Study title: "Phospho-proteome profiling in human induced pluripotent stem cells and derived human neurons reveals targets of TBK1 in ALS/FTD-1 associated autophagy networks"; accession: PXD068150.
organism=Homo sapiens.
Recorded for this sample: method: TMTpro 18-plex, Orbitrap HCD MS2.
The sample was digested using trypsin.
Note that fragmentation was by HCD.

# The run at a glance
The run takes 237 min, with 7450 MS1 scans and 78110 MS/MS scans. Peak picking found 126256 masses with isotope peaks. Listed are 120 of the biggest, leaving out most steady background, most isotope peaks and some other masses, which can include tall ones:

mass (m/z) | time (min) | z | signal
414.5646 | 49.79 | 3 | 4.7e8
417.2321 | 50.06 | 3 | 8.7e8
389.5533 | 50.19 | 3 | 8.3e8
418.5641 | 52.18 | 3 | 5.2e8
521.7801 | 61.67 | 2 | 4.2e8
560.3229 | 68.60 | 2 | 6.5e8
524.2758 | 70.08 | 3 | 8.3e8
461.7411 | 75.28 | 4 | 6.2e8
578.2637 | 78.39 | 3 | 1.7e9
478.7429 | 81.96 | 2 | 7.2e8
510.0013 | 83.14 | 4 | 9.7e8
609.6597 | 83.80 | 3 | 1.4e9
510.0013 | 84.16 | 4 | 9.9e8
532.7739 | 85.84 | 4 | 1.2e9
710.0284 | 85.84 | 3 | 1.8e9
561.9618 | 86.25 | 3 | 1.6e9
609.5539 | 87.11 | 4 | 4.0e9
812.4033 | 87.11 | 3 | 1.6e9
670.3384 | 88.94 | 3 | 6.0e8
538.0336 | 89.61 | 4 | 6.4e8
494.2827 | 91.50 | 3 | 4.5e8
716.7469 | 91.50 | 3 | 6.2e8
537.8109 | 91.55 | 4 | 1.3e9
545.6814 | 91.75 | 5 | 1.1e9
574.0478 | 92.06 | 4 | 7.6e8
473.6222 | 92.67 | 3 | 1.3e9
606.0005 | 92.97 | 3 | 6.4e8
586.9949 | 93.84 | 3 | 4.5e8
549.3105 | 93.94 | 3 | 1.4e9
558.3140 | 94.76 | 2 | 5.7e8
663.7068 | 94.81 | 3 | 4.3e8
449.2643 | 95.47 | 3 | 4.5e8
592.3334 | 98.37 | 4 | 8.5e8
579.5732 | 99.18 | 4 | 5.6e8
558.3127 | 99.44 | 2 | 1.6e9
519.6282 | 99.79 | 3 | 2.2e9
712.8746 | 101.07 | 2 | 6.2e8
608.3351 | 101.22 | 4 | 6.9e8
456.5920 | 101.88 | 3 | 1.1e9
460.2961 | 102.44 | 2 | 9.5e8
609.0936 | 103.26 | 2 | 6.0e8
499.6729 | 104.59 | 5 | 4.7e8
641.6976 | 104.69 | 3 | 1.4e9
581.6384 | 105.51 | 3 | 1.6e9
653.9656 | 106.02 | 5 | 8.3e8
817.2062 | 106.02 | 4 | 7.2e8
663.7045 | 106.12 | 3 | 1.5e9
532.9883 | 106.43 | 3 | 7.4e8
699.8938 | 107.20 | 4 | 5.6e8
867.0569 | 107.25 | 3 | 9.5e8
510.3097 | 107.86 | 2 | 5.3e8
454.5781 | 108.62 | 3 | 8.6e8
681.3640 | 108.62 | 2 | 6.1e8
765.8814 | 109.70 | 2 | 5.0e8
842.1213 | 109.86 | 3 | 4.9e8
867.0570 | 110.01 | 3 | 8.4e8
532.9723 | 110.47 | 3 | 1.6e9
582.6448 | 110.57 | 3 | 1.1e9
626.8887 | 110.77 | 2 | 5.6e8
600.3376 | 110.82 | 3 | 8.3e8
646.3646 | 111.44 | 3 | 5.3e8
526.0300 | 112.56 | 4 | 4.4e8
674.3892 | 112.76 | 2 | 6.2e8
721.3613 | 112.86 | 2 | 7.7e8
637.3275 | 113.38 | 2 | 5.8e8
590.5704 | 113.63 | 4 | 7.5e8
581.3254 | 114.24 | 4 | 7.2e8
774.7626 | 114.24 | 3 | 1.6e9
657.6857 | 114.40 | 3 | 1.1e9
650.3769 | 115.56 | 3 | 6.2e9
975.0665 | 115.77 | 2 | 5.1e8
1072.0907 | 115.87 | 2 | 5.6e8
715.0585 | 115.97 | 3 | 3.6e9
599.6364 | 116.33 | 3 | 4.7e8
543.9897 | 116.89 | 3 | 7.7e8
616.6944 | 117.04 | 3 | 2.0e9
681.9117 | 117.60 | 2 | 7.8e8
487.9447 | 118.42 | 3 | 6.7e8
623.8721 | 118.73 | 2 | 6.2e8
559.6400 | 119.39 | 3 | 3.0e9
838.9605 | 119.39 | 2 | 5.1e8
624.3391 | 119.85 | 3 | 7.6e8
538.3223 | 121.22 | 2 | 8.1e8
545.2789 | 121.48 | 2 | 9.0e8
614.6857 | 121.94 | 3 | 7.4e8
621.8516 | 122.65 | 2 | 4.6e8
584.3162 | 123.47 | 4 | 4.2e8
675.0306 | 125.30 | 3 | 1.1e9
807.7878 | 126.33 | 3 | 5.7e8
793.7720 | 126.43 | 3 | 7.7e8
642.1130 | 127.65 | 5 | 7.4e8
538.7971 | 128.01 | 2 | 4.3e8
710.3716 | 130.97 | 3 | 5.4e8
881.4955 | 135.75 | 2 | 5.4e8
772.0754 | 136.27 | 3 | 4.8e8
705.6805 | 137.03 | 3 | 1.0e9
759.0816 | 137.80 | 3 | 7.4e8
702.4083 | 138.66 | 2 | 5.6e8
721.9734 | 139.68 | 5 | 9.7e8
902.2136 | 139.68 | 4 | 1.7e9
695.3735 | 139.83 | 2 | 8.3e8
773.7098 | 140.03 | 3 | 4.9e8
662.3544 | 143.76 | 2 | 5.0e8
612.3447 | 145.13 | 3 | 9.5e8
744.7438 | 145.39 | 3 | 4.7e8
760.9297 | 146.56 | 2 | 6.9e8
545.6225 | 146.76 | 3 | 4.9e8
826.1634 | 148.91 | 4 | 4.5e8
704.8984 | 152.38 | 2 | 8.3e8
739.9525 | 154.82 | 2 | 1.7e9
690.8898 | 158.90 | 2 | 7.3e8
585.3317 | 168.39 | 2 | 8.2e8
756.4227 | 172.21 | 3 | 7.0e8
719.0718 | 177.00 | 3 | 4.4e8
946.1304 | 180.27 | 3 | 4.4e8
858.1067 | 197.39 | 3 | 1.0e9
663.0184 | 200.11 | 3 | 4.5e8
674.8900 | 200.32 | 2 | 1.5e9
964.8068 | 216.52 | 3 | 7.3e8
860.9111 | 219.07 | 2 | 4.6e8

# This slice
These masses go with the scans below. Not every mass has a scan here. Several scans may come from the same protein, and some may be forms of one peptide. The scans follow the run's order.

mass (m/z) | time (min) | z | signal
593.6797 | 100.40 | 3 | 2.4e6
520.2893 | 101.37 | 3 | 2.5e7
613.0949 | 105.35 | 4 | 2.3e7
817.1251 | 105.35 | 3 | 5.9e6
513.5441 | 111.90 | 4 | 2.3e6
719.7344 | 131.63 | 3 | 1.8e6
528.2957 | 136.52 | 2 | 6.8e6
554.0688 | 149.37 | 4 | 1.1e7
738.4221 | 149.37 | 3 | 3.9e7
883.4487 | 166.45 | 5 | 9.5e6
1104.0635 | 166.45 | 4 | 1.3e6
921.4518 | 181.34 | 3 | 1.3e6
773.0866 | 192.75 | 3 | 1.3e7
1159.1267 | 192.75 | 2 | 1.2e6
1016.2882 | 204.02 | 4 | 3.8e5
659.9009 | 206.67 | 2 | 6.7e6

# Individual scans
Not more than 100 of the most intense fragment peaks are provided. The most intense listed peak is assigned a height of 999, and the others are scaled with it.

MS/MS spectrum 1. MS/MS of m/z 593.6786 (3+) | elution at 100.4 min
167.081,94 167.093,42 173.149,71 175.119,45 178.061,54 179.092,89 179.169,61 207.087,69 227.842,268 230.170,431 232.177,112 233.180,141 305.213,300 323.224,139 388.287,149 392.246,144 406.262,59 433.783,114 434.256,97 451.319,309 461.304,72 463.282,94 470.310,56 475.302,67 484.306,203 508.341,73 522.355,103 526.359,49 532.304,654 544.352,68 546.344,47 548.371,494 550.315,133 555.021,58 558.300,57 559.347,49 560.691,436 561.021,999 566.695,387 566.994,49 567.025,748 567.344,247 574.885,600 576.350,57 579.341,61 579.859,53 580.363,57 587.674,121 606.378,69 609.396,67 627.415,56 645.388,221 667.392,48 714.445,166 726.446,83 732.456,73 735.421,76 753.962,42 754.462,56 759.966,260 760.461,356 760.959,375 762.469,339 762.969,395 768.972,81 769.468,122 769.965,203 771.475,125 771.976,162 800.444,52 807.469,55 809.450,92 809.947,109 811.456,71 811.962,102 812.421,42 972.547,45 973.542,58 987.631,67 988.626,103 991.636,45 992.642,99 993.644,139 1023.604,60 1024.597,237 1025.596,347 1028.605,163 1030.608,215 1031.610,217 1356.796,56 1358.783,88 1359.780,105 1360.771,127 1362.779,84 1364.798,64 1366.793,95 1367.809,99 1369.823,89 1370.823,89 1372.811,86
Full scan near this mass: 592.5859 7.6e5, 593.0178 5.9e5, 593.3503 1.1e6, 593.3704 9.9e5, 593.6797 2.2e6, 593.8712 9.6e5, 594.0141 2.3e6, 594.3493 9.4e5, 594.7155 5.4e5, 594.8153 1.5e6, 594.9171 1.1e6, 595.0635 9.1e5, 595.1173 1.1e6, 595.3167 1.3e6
Peak labels: precursor-H3PO4 3+ = 561.021, y2 = 548.371, y1 = 451.319, cleaved tag = 305.213, b5-H3PO4 2+ = 567.344, b3 2+ = 484.306, y4-H3PO4 = 714.445, precursor-H2O 3+ = 587.674, b2 2+ = 433.783, b1 = 434.256, b3-H2O 2+ = 475.302, a1 = 406.262, y4 = 812.421
Proposed sequence: [+304.2071]-EK[+304.2071]TPS[+79.9663]PK[+304.2071], 0.85; else [+304.2071]-EK[+304.2071]T[+79.9663]PSPK[+304.2071], 0.05
The peaks do not settle the modification site.

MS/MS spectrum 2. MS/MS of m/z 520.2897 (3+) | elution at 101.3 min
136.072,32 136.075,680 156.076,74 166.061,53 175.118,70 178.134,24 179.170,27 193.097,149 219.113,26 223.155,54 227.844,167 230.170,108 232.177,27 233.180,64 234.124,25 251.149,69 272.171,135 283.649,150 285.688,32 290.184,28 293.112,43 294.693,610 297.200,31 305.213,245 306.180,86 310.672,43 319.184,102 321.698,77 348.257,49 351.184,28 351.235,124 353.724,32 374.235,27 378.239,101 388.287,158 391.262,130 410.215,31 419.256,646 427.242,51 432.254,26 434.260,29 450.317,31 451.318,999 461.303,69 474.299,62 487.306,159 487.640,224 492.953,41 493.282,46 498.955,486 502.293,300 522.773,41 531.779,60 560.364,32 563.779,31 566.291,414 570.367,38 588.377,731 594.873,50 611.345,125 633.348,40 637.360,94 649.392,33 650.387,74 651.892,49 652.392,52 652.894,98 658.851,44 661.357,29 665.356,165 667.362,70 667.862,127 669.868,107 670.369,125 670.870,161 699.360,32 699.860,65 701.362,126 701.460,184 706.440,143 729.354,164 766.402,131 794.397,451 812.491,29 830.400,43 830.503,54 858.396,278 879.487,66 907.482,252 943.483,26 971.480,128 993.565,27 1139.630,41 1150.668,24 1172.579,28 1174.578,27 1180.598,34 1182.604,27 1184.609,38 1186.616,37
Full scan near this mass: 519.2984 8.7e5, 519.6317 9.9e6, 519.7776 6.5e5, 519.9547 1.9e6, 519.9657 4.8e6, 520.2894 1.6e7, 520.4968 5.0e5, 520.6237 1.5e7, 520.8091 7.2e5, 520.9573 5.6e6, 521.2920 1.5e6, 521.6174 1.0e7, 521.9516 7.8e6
Peak labels: y1 = 451.318, y2 = 588.377, imm Y = 136.075, b1 = 419.256, y2 2+ = 294.693, precursor-CH4SO 3+ = 498.955, b4-CH4SO = 794.397, b2 = 566.291, b2-CH4SO = 502.293, b4 = 858.396, b5-CH4SO = 907.482, cleaved tag = 305.213, y3 = 701.460, b3-CH4SO = 665.356, b3 = 729.354, a1 = 391.262, b5 = 971.480, a3 = 701.362, y3 2+ = 351.235, internal LH = 251.149, y4 = 830.503, internal LH-CO = 223.155, a4 = 830.400, internal YE = 293.112, y2-H2O = 570.367, y4-H2O = 812.491, y5 = 993.565, a5 = 943.483
Proposed sequence: [+304.2071]-NM[+15.9949]YELHK[+304.2071], 0.99

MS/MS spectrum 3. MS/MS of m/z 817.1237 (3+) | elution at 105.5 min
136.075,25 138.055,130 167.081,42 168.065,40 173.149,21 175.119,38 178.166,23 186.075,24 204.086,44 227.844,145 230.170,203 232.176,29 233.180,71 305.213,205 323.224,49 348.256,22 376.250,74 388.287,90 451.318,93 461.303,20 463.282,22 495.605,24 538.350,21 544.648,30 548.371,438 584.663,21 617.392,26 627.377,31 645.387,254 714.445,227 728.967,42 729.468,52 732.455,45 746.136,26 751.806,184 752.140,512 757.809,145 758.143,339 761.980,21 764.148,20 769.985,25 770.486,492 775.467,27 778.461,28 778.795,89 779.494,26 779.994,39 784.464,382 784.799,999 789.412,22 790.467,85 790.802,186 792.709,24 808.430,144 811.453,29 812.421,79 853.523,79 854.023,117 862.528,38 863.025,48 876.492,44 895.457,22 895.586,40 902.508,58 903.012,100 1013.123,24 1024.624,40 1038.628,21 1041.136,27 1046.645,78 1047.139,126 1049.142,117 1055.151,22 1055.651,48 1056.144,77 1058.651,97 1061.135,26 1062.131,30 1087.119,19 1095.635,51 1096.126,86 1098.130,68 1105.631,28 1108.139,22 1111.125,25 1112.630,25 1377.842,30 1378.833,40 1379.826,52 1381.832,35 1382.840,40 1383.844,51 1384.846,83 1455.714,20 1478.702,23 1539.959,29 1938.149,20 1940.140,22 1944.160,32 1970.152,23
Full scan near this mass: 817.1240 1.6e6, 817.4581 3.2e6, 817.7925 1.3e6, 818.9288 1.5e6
Relative to scan 1, this peptide measures about 670.34 Da heavier. The peaks in common include scan 1's y1, y2 and y4.
Peak labels: precursor-H3PO4 3+ M+1 = 784.799, b6-H3PO4 2+ = 770.486, y2 = 548.371, precursor-H3PO4 3+ = 784.464, y4-H3PO4 = 714.445, cleaved tag = 305.213, b8-H3PO4 2+ M+1 = 903.012, y1 = 451.318, y4 = 812.421, b1 = 376.250, b8-H3PO4 2+ = 902.508, b5 2+ M+1 = 729.468, b5 2+ = 728.967, b3 = 895.586, b4 = 1024.624, precursor-NH3 3+ = 811.453, b6-H3PO4 = 1539.959, y3-H3PO4 = 617.392, a1 = 348.256, b2 = 463.282, y5-H3PO4 = 895.457
Proposed sequence: [+304.2071]-ASK[+304.2071]EK[+304.2071]T[+79.9663]PS[+79.9663]PK[+304.2071], 0.99

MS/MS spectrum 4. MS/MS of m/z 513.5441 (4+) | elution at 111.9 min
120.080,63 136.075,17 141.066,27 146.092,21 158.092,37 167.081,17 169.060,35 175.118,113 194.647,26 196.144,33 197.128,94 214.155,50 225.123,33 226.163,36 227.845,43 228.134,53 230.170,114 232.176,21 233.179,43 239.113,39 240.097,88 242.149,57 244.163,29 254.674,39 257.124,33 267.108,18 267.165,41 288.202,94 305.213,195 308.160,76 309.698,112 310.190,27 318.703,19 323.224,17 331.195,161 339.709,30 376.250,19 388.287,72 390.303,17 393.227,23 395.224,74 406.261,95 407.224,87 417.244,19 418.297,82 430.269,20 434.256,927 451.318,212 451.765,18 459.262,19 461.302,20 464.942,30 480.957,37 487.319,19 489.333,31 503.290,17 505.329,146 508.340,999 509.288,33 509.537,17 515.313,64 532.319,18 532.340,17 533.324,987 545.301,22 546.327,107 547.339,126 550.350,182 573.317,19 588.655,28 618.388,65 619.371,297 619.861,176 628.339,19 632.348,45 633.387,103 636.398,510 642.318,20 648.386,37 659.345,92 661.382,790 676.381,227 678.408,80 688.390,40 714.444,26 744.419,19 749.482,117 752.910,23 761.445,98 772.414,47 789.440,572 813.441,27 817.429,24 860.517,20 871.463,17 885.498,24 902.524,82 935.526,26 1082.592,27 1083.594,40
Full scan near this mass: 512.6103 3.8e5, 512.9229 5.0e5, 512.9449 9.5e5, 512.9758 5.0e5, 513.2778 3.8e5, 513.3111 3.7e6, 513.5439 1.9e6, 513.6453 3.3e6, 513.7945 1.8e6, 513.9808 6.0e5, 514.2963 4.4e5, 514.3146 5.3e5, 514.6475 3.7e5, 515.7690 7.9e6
Peak labels: b3 = 676.381, cleaved tag = 305.213, y7 2+ = 619.861, b2 = 547.339, y1 = 175.118, y6 2+ = 546.327, y2 = 288.202, y5 = 659.345, b4 2+ = 407.224, b1 = 418.297, imm F = 120.080, y8 2+ = 688.390, a3 = 648.386, y1-NH3 = 158.092, precursor-NH3 4+ = 509.288, b6 3+ = 464.942, b9 3+ = 588.655, b4 = 813.441, y10 2+ = 817.429, y9 2+ = 752.910, y4 = 545.301, y5-NH3 = 642.318, y3 = 417.244, y8 3+ = 459.262, precursor-NH3 4+ M+1 = 509.537, a1 = 390.303
Proposed sequence: [+304.2071]-LEEHFK[+304.2071]NQELR, 0.99
Looks chimeric with: [+304.2071]-EVQQLQGK[+304.2071]/3 at m/z 513.31, with y1 = 451.318, y2 = 508.340, b2 = 533.324, y3 = 636.398, b3 = 661.382, y4 = 749.482, b4 = 789.440, b5 = 902.524

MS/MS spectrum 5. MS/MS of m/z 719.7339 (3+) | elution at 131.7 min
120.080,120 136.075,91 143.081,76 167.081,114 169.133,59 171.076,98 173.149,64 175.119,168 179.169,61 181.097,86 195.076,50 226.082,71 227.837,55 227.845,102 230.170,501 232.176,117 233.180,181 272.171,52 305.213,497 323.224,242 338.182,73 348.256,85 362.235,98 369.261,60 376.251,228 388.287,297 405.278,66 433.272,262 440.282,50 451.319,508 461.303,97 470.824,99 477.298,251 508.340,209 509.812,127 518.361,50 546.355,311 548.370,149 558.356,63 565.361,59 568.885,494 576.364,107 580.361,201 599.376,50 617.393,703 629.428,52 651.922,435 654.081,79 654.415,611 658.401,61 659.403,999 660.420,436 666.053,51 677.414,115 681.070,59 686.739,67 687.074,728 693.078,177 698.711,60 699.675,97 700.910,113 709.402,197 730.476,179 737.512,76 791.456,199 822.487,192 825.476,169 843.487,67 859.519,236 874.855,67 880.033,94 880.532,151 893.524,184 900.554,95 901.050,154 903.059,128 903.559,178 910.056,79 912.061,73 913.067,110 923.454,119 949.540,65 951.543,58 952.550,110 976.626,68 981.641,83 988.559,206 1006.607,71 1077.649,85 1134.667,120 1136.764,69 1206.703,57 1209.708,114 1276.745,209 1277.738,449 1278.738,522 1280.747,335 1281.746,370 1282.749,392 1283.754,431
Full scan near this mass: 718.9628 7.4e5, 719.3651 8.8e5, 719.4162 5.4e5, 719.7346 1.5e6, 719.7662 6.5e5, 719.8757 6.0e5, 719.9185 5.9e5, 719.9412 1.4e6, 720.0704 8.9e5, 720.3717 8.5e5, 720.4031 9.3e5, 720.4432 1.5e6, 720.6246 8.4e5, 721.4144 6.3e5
Peak labels: b4-H3PO4 = 659.403, precursor-H3PO4 3+ = 687.074, y1 = 451.319, cleaved tag = 305.213, y5 2+ = 568.885, y7-H3PO4 2+ = 651.922, b2 = 477.298, b1 = 376.251, y2 = 508.340, a3 = 548.370, b6-H3PO4 = 923.454, y7 2+ = 700.910, b3 = 576.364, y3 2+ = 470.824, a1 = 348.256, y5 = 1136.764, b3-H2O = 558.356, internal PVK[+304.2071] = 629.428
Proposed sequence: [+304.2071]-ATVT[+79.9663]PS[+79.9663]PVK[+304.2071]GK[+304.2071], 0.99
Looks chimeric with: [+304.2071]-GALALEEK[+304.2071]/2 at m/z 719.94, with b2 = 433.272, b3 = 546.355, y2 = 580.361, b4 = 617.393, y3 = 709.402, b5 = 730.476, y4 = 822.487, b6 = 859.519, y5 = 893.524, b7 = 988.559, y6 = 1006.607, y7 = 1077.649

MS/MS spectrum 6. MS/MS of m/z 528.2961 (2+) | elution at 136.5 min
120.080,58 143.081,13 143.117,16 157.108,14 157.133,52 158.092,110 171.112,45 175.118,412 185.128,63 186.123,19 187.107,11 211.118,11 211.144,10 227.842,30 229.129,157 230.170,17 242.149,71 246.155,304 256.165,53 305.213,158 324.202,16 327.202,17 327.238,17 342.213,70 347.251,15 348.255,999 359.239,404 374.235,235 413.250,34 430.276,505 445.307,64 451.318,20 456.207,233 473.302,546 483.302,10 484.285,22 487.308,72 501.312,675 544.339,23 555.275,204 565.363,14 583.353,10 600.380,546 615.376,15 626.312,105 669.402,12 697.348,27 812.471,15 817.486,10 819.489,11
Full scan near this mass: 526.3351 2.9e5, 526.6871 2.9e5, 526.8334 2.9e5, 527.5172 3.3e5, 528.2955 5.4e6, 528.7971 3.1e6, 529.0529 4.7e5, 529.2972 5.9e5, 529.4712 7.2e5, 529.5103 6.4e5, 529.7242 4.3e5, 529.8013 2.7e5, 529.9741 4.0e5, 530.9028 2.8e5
Peak labels: y5 = 501.312, y6 = 600.380, y4 = 430.276, y1 = 175.118, y3 = 359.239, y2 = 246.155, b1 = 456.207, b2 = 555.275, cleaved tag = 305.213, y2-NH3 = 229.129, y1-NH3 = 158.092, b3 = 626.312, internal VAA = 242.149, y3-NH3 = 342.213, internal AL = 185.128, internal AAL = 256.165, internal AL-CO = 157.133, internal VA = 171.112, y4-NH3 = 413.250, b4 = 697.348, y5-NH3 = 484.285, internal AALA = 327.202, internal VA-CO = 143.117, y1-H2O = 157.108, internal AA = 143.081, y6-NH3 = 583.353
Proposed sequence: [+304.2071]-C[+47.9847]VAALAR, 0.90

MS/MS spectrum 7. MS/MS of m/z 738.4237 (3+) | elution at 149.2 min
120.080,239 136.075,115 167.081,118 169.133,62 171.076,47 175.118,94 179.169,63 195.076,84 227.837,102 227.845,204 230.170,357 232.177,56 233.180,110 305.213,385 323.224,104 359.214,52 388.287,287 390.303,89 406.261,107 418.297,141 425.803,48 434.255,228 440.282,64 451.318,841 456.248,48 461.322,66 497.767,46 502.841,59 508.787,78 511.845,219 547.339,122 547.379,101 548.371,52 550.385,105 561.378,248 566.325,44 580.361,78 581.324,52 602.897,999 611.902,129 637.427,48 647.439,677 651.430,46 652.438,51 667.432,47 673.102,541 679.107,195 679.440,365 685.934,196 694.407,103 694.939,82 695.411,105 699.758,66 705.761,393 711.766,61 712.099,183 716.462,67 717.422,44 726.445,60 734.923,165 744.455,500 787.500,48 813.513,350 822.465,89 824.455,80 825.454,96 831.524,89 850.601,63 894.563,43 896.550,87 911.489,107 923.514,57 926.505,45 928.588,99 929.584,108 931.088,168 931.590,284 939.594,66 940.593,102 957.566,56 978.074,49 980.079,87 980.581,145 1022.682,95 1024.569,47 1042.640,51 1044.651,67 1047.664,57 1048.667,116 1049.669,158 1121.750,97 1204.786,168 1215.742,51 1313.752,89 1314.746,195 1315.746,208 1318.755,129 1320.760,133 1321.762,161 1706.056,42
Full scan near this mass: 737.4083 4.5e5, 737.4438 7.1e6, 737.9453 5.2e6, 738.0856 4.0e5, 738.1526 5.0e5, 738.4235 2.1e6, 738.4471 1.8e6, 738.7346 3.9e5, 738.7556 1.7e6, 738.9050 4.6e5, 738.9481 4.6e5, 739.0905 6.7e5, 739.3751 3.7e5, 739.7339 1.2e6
Peak labels: b6-H3PO4 2+ = 602.897, y1 = 451.318, y3 = 647.439, precursor-H3PO4 3+ = 705.761, cleaved tag = 305.213, y5-H3PO4 = 813.513, b5 2+ = 561.378, b4 2+ = 511.845, b6-H3PO4 = 1204.786, b8-H3PO4 2+ = 734.923, b1 = 418.297, y5 = 911.489, y2 = 550.385, b5 = 1121.750, b4 = 1022.682, a1 = 390.303, y4-H3PO4 = 716.462, b3 2+ = 461.322, b2 = 850.601, b4-H2O 2+ = 502.841, b2 2+ = 425.803, y5 2+ = 456.248, y6-H3PO4 2+ = 497.767, b7-H3PO4 2+ = 651.430
Proposed sequence: [+304.2071]-LK[+304.2071]ATVT[+79.9663]PS[+79.9663]PVK[+304.2071], 0.99

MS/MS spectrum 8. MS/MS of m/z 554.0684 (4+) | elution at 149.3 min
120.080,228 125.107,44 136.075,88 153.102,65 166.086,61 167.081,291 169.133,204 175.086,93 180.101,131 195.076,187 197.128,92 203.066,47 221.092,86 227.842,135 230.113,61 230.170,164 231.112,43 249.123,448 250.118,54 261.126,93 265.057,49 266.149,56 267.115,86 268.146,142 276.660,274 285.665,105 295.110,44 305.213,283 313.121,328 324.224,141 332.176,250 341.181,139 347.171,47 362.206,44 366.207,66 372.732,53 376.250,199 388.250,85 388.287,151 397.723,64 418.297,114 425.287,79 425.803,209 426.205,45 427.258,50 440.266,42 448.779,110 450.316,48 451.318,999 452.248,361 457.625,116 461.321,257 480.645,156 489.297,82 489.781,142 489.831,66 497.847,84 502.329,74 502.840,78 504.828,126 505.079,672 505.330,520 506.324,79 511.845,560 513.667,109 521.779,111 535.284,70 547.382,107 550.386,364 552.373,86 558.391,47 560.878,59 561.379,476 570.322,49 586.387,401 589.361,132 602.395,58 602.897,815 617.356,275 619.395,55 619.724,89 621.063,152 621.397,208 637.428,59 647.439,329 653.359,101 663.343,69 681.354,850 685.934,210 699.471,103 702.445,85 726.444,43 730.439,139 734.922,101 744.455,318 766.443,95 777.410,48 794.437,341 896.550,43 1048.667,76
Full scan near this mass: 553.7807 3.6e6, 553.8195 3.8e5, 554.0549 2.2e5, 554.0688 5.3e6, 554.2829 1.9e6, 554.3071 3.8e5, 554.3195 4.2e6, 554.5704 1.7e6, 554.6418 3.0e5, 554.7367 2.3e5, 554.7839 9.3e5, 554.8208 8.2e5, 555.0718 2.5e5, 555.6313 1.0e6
Same neutral mass as scan 7, in a different charge state and at about the same time. The peaks in common include that scan's b1, b2 2+, b3 2+, b4 2+, b5 2+, y1, y2 and y3.
Peak labels: y1 = 451.318, b6-H3PO4 2+ = 602.897, b4 2+ = 511.845, b5 2+ = 561.379, y2 = 550.386, y3 = 647.439, cleaved tag = 305.213, b3 2+ = 461.321, b2 2+ = 425.803, y3 2+ = 324.224, b1 = 418.297, b8-H3PO4 2+ = 734.922, b5-H2O 2+ = 552.373, b4-H2O 2+ = 502.840
Proposed sequence: [+304.2071]-LK[+304.2071]ATVT[+79.9663]PS[+79.9663]PVK[+304.2071], 0.90; else [+304.2071]-LK[+304.2071]AT[+79.9663]VTPS[+79.9663]PVK[+304.2071], 0.10
The peaks do not settle the modification site.

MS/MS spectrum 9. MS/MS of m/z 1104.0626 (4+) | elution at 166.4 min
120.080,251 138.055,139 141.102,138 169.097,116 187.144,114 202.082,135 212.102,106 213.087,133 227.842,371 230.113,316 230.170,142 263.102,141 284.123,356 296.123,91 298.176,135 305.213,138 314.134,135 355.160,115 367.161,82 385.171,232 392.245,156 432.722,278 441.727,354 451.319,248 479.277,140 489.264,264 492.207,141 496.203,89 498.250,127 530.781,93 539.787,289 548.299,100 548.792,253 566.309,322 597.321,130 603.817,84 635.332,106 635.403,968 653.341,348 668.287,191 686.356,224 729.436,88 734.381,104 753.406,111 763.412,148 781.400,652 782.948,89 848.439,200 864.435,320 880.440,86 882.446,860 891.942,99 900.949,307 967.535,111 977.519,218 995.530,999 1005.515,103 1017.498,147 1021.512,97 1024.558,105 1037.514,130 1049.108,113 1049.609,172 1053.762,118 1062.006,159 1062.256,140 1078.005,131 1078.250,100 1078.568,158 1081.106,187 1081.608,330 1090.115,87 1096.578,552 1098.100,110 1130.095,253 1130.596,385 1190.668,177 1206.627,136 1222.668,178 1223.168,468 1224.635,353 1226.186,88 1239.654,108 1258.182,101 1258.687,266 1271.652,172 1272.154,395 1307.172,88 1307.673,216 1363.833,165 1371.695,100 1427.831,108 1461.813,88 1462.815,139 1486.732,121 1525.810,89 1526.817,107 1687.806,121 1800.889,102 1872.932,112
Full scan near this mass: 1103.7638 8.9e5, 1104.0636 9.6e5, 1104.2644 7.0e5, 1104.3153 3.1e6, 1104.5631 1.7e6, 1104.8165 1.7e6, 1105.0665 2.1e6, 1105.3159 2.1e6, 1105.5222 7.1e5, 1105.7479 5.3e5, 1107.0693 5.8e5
Peak labels: b7 = 995.530, y3 = 635.403, b6 = 882.446, b5 = 781.400, b8 = 1096.578, y20-H3PO4 2+ M+1 = 1223.168, y20 2+ M+1 = 1272.154, y17 2+ M+1 = 1130.596, internal PAD = 284.123, b9 = 1224.635, b4 = 653.341, y17-H3PO4 2+ M+1 = 1081.608, b3 = 566.309, b6-H2O = 864.435, internal QT = 230.113, y21-H3PO4 2+ M+1 = 1258.687, y17 2+ = 1130.095, imm F = 120.080, y1 = 451.319, internal PDTA = 385.171, b7-H2O = 977.519, y21 2+ M+1 = 1307.673, y17-H3PO4 2+ = 1081.106, y20-H3PO4 2+ = 1222.668, y20 2+ = 1271.652, b8-H2O = 1078.568, b1 = 392.245, y10 2+ = 763.412, internal TQFD = 492.207, internal FD = 263.102, b2 = 479.277, y10-CH4SO M+1 = 1462.815, cleaved tag = 305.213, internal AP-CO = 141.102, b9-H2O = 1206.627, internal SN = 202.082, internal PDT = 314.134, internal DP = 213.087, internal PDTAIV = 597.321, b11 = 1486.732, b13 = 1687.806, internal AP = 169.097, internal APAD = 355.160, a7 = 967.535, a5 = 753.406, y17-CH4SO 2+ = 1098.100, y10-H3PO4 = 1427.831, y20-CH4SO 2+ = 1239.654, y10 M+1 = 1526.817, internal QT-H2O = 212.102, b4-H2O = 635.332, b14 = 1800.889, y21-H3PO4 2+ = 1258.182, b3-H2O = 548.299, b10 = 1371.695, internal PDT-H2O = 296.123, y10 = 1525.810, y11-H3PO4 2+ = 782.948, internal PADPD = 496.203, y10-CH4SO = 1461.813, y21 2+ = 1307.172
Proposed sequence: [+304.2071]-SSSSQTLTQFDSNIAPADPDTAIVHPVPIRM[+15.9949]T[+79.9663]PSK[+304.2071], 0.98

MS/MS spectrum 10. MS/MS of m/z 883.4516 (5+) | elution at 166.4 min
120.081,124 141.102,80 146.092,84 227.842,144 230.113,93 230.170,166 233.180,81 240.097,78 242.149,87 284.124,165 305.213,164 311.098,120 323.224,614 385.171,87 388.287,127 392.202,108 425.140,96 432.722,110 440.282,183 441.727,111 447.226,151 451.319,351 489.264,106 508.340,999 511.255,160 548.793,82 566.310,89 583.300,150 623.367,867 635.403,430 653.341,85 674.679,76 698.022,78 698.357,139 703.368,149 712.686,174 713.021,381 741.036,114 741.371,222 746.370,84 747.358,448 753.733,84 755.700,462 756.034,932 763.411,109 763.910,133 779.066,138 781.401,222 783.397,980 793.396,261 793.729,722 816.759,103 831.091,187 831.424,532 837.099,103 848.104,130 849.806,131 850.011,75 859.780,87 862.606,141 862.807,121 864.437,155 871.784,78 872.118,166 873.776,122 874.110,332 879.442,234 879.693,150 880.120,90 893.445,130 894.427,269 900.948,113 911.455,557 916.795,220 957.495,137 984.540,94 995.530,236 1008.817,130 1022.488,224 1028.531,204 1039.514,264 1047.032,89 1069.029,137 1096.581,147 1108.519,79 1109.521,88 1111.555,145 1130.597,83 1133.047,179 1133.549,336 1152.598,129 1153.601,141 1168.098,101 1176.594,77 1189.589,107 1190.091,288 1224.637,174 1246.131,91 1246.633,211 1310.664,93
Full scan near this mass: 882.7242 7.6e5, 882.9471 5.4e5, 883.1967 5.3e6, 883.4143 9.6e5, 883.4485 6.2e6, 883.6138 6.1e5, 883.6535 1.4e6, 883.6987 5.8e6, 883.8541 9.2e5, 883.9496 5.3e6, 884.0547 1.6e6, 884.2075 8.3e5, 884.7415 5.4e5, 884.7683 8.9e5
The same neutral mass as scan 9, at another charge and at about the same time. Recurring here: scan 9's b4, b5, b7, b8, b9, y1, y3 and y10 2+.
Peak labels: y3 = 635.403, y1 = 451.319, b7 = 995.530, b5 = 781.401, b9 = 1224.637, y21 3+ M+1 = 872.118, cleaved tag = 305.213, b6-H2O = 864.437, b8 = 1096.581, y10 2+ M+1 = 763.910, y20 3+ = 848.104, imm F = 120.081, y10 2+ = 763.411, b3 = 566.310, b4 = 653.341, y17 3+ = 753.733, y21 3+ = 871.784
Proposed sequence: [+304.2071]-SSSSQTLTQFDSNIAPADPDTAIVHPVPIRM[+15.9949]T[+79.9663]PSK[+304.2071], 0.85; else other, 0.15

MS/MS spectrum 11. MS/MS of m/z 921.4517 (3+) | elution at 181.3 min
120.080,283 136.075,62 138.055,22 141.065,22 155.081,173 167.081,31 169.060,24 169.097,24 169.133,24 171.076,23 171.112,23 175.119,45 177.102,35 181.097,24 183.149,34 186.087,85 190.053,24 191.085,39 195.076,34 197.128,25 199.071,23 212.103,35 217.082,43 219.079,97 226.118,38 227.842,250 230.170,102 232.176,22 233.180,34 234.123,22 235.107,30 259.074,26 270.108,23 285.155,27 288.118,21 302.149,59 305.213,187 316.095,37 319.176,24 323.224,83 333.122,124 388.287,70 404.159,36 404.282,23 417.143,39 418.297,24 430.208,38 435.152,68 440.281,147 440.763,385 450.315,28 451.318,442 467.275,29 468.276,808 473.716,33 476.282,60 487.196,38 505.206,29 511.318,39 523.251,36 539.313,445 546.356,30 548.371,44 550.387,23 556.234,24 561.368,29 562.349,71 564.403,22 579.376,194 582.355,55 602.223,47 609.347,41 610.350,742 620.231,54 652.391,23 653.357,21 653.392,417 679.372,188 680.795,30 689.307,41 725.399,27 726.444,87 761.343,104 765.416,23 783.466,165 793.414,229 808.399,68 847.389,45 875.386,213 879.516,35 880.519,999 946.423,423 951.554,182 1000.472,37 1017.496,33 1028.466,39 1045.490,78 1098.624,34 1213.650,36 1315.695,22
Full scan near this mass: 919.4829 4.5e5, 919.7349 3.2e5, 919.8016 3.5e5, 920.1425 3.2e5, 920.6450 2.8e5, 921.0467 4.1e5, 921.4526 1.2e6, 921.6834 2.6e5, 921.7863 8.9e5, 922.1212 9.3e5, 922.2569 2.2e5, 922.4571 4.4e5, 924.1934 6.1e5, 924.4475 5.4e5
Peak labels: y5 = 880.519, b1 = 468.276, b3 = 610.350, b2 = 539.313, y1 = 451.318, b6 = 946.423, y5 2+ = 440.763, imm F = 120.080, b5 = 875.386, y2 = 579.376, cleaved tag = 305.213, y6 = 951.554, internal PG = 155.081, y4 = 783.466, a1 = 440.281, internal GQM[+15.9949] = 333.122, b4 = 761.343, internal M[+15.9949]A = 219.079, y3 = 726.444, internal NA = 186.087, b7 = 1045.490, y2-NH3 = 562.349, internal M[+15.9949]ATD = 435.152, imm Y = 136.075, y6 2+ = 476.282, internal PGF = 302.149, a3 = 582.355, a5 = 847.389, internal TD = 217.082, a2 = 511.318, internal M[+15.9949]A-CO = 191.085, b7-NH3 = 1028.466, internal APG = 226.118, internal PGFQ = 430.208, internal GQM[+15.9949]A = 404.159, y8 = 1213.650, y7 = 1098.624, a7 = 1017.496, y2-H2O = 561.368, internal NAV = 285.155, internal AP = 169.097, internal AV = 171.112, internal ATD-H2O = 270.108, internal TD-H2O = 199.071, internal ATD = 288.118
Proposed sequence: [+304.2071]-YAAC[+47.9847]NAVGQM[+15.9949]ATDFAPGFQK[+304.2071], 0.90

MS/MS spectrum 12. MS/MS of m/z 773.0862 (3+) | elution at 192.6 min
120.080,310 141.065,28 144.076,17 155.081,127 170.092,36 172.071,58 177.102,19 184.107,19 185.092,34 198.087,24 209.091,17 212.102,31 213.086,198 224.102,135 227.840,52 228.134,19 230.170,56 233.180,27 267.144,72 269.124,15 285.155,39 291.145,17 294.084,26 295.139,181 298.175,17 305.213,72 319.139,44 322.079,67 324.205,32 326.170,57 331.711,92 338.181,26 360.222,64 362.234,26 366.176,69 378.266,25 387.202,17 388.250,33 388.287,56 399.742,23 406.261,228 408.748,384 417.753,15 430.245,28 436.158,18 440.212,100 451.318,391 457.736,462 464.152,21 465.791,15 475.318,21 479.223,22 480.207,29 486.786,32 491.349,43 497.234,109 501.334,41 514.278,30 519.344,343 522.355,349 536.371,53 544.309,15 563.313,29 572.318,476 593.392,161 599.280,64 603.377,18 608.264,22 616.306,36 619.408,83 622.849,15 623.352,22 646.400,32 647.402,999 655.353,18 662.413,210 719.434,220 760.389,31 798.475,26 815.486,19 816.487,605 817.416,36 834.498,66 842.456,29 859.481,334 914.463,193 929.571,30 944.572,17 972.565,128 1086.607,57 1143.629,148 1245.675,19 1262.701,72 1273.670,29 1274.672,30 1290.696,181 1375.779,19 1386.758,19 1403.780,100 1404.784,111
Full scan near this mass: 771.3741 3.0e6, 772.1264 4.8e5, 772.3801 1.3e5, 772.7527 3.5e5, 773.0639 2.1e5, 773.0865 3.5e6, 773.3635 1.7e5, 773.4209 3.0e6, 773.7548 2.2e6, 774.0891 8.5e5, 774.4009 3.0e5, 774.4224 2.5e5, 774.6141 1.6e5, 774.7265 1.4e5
Peak labels: b3 = 647.402, y6-H3PO4 = 816.487, y6 2+ = 457.736, y1 = 451.318, y6-H3PO4 2+ = 408.748, y2 = 522.355, b2 = 519.344, b5 = 859.481, imm F = 120.080, b1 = 406.261, y5-H3PO4 = 719.434, y4-H3PO4 = 662.413, internal PD = 213.086, y6 = 914.463, b9 = 1290.696, y3 = 593.392, b8 = 1143.629, b6 = 972.565, internal PG = 155.081, b10 M+1 = 1404.784, internal PDLNG = 497.234, b10 = 1403.780, internal PDLN = 440.212, y4-H3PO4 2+ = 331.711, a3 = 619.408, a9 = 1262.701, cleaved tag = 305.213, internal PGS[+79.9663] = 322.079, y5-H3PO4 2+ = 360.222, internal NG = 172.071, b7 = 1086.607, internal PDL = 326.170, internal NGF = 319.139, a2 = 491.349, b2-H2O = 501.334, internal LNG = 285.155, y5 = 817.416, internal PD-CO = 185.092, y4 = 760.389, y7-H3PO4 = 929.571, y7 2+ = 514.278, b9-NH3 M+1 = 1274.672, b9-NH3 = 1273.670, b5-NH3 = 842.456, a1 = 378.266, internal PGS[+79.9663]AA = 464.152, internal LN = 228.134, b10-NH3 = 1386.758, a10 = 1375.779, a6 = 944.572, internal NG-CO = 144.076
Proposed sequence: [+304.2071]-TIQPDLNGFIPGS[+79.9663]AAK[+304.2071], 0.99

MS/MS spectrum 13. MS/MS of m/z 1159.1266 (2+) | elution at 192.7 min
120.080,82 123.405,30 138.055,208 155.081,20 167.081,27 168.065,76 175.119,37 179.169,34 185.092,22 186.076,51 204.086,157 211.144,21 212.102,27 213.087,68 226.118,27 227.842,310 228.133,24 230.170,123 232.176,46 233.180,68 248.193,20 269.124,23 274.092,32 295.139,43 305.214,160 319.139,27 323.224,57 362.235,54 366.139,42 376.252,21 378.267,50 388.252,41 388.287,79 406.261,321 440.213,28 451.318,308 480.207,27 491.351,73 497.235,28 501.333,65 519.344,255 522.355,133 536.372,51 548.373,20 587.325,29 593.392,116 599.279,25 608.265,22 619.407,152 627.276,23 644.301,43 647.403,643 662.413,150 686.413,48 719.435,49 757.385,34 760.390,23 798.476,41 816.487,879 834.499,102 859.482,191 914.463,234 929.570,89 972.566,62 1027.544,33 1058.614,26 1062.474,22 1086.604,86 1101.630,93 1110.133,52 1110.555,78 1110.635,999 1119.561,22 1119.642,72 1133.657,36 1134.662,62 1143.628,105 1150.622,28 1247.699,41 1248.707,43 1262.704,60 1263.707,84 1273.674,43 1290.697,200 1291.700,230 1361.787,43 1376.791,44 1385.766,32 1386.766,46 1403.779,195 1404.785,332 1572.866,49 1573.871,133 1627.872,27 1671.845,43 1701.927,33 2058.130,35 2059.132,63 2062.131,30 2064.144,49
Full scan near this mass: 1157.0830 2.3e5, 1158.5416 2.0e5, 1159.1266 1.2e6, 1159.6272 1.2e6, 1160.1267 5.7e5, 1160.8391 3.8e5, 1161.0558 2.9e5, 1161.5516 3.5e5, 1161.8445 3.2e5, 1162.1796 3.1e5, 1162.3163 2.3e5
Same neutral mass as scan 12, at another charge and at about the same time. Shared peaks include that scan's b8, b9, b10, y1, y2, y3, y4 and y6.
Peak labels: y6-H3PO4 = 816.487, b3 = 647.403, b10 M+1 = 1404.785, b1 = 406.261, y1 = 451.318, b2 = 519.344, y6 = 914.463, b9 M+1 = 1291.700, b9 = 1290.697, b10 = 1403.779, b5 = 859.482, cleaved tag = 305.214, a3 = 619.407, y4-H3PO4 = 662.413, y2 = 522.355, y3 = 593.392, b8 = 1143.628, y7-H3PO4 = 929.570, b7 = 1086.604, a9 M+1 = 1263.707, imm F = 120.080, a2 = 491.351, internal PD = 213.087, b2-H2O = 501.333, b6 = 972.566, a9 = 1262.704, precursor-H3PO4 2+ = 1110.133, a1 = 378.267, y13-H3PO4 = 1572.866, y5-H3PO4 = 719.435, b10-NH3 = 1386.766, internal PDLNGF = 644.301, y10-H3PO4 M+1 = 1248.707, b9-NH3 = 1273.674, y10-H3PO4 = 1247.699, y9-H3PO4 = 1133.657, y7 = 1027.544, b10-H2O = 1385.766, internal PDLNG = 497.235, internal PDLN = 440.213, internal NGF = 319.139, internal QP = 226.118, a7 = 1058.614, internal LN = 228.133, y4 = 760.390, internal PD-CO = 185.092, internal IP = 211.144, internal PG = 155.081
Proposed sequence: [+304.2071]-TIQPDLNGFIPGS[+79.9663]AAK[+304.2071], 0.99

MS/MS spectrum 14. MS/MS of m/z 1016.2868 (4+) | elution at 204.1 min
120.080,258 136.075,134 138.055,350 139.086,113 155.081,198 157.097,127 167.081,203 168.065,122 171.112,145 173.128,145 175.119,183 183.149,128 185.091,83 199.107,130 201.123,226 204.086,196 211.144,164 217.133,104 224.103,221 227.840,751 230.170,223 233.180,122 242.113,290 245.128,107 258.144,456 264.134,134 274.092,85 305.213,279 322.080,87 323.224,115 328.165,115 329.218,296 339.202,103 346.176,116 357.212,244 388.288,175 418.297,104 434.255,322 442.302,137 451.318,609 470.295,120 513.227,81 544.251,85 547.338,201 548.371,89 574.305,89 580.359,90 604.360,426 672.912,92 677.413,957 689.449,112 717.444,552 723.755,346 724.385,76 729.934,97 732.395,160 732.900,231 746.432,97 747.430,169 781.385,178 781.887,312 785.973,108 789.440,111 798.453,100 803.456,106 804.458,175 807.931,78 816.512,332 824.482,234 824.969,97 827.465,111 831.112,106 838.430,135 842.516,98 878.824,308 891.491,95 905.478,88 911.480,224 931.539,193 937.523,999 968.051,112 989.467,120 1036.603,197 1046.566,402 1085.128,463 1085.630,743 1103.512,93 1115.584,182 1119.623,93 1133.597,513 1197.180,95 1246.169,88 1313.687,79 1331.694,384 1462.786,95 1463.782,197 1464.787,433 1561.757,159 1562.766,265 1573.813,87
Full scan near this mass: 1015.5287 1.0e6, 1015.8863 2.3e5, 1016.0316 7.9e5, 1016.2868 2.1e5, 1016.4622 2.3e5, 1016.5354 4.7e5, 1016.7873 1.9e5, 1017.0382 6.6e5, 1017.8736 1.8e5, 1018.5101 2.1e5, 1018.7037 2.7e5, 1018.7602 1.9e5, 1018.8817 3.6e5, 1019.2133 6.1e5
Peak labels: y3 = 677.413, y14 2+ M+1 = 1085.630, y1 = 451.318, b4 = 717.444, b8 = 1133.597, y14 2+ = 1085.128, b3 = 604.360, b7 = 1046.566, b10 = 1331.694, y14 3+ = 723.755, b5 = 816.512, b1 = 434.255, internal PGS = 242.113, cleaved tag = 305.213, imm F = 120.080, y4 = 824.482, internal PGS-H2O = 224.103, b2 = 547.338, y13 2+ = 1036.603, b6 = 931.539, b8-H2O = 1115.584, a4 = 689.449, y8 2+ = 785.973, y9 2+ = 842.516, y2 = 580.359, internal PGS[+79.9663] = 322.080, b10-H2O = 1313.687
Proposed sequence: [+304.2071]-ELGLVDDSPTPGS[+79.9663]PGSPPSGFLLNSK[+304.2071]FPEK[+304.2071], 0.50; else [+304.2071]-ELGLVDDSPTPGSPGS[+79.9663]PPSGFLLNSK[+304.2071]FPEK[+304.2071], 0.45
The peaks do not settle the modification site.

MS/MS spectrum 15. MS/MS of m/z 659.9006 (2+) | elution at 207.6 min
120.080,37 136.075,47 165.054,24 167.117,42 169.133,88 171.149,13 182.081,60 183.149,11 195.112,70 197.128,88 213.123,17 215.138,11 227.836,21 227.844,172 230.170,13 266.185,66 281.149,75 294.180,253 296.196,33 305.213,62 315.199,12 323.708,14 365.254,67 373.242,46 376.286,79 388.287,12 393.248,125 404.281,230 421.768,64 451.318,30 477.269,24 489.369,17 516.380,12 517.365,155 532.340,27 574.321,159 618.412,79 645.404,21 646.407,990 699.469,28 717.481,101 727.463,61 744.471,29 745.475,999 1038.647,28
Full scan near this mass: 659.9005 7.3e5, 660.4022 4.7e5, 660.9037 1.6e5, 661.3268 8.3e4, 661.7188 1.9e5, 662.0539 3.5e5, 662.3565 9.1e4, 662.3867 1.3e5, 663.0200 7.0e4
Peak labels: b4 = 745.475, b3 = 646.407, internal VPP = 294.180, b1 = 404.281, y5 = 574.321, b2 = 517.365, internal VPPV = 393.248, a4 = 717.481, internal VP = 197.128, internal VP-CO = 169.133, a3 = 618.412, a1 = 376.286, y2 = 281.149, internal PP = 195.112, cleaved tag = 305.213, b4-H2O = 727.463, y1 = 182.081, imm Y = 136.075, internal PP-CO = 167.117, internal PVV = 296.196, b7 = 1038.647, y4 = 477.269, a2 = 489.369
Proposed sequence: [+304.2071]-VLEVPPVVY, 0.99

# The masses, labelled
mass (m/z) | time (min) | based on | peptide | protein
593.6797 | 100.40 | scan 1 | [+304.2071]-EK[+304.2071]TPS[+79.9663]PK[+304.2071] (site uncertain) | NUCKS1
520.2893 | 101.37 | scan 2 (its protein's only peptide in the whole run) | [+304.2071]-NM[+15.9949]YELHK[+304.2071] | EIF3F (rests on one peptide)
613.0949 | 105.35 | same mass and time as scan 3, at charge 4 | [+304.2071]-ASK[+304.2071]EK[+304.2071]T[+79.9663]PS[+79.9663]PK[+304.2071] | NUCKS1
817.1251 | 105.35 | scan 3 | [+304.2071]-ASK[+304.2071]EK[+304.2071]T[+79.9663]PS[+79.9663]PK[+304.2071] | NUCKS1
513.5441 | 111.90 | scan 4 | [+304.2071]-LEEHFK[+304.2071]NQELR | IPO5
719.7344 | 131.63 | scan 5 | [+304.2071]-ATVT[+79.9663]PS[+79.9663]PVK[+304.2071]GK[+304.2071] | NUCKS1
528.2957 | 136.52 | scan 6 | [+304.2071]-C[+47.9847]VAALAR | ACOT7 (or a close relative)
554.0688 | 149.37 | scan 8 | [+304.2071]-LK[+304.2071]ATVT[+79.9663]PS[+79.9663]PVK[+304.2071] (site uncertain) | NUCKS1
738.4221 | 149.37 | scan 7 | [+304.2071]-LK[+304.2071]ATVT[+79.9663]PS[+79.9663]PVK[+304.2071] | NUCKS1
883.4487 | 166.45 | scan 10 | [+304.2071]-SSSSQTLTQFDSNIAPADPDTAIVHPVPIRM[+15.9949]T[+79.9663]PSK[+304.2071] | REPS1
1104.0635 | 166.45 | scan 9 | [+304.2071]-SSSSQTLTQFDSNIAPADPDTAIVHPVPIRM[+15.9949]T[+79.9663]PSK[+304.2071] | REPS1
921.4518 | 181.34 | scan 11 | [+304.2071]-YAAC[+47.9847]NAVGQM[+15.9949]ATDFAPGFQK[+304.2071] | IPO5
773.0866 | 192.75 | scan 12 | [+304.2071]-TIQPDLNGFIPGS[+79.9663]AAK[+304.2071] | REPS1
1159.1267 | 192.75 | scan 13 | [+304.2071]-TIQPDLNGFIPGS[+79.9663]AAK[+304.2071] | REPS1
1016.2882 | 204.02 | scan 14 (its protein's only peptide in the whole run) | [+304.2071]-ELGLVDDSPTPGS[+79.9663]PGSPPSGFLLNSK[+304.2071]FPEK[+304.2071] (site uncertain) | GLIS2 (rests on one peptide)
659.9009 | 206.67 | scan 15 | [+304.2071]-VLEVPPVVY | ACOT7

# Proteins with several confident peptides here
- Scans 1, 3, 5, 7 and 8: 4 peptides of Nuclear ubiquitous casein and cyclin-dependent kinase substrate 1 (NUCKS1, Q9H1E3). These scans cover residues 174-186 and 197-206 of its 243 residues.
- Scans 4 and 11: 2 peptides of Importin-5 (IPO5, O00410). These scans cover residues 417-436 and 801-811 of its 1097 residues.
- Scans 6 and 15: 2 peptides of Cytosolic acyl coenzyme A thioester hydrolase (ACOT7, O00154). These scans cover residues 100-106 and 173-181 of its 380 residues. 1 of the peptides could also come from a close relative.
- Scans 9, 10, 12 and 13: 2 peptides of RalBP1-associated Eps domain-containing protein 1 (REPS1, Q96D71). These scans cover residues 295-310 and 428-462 of its 796 residues.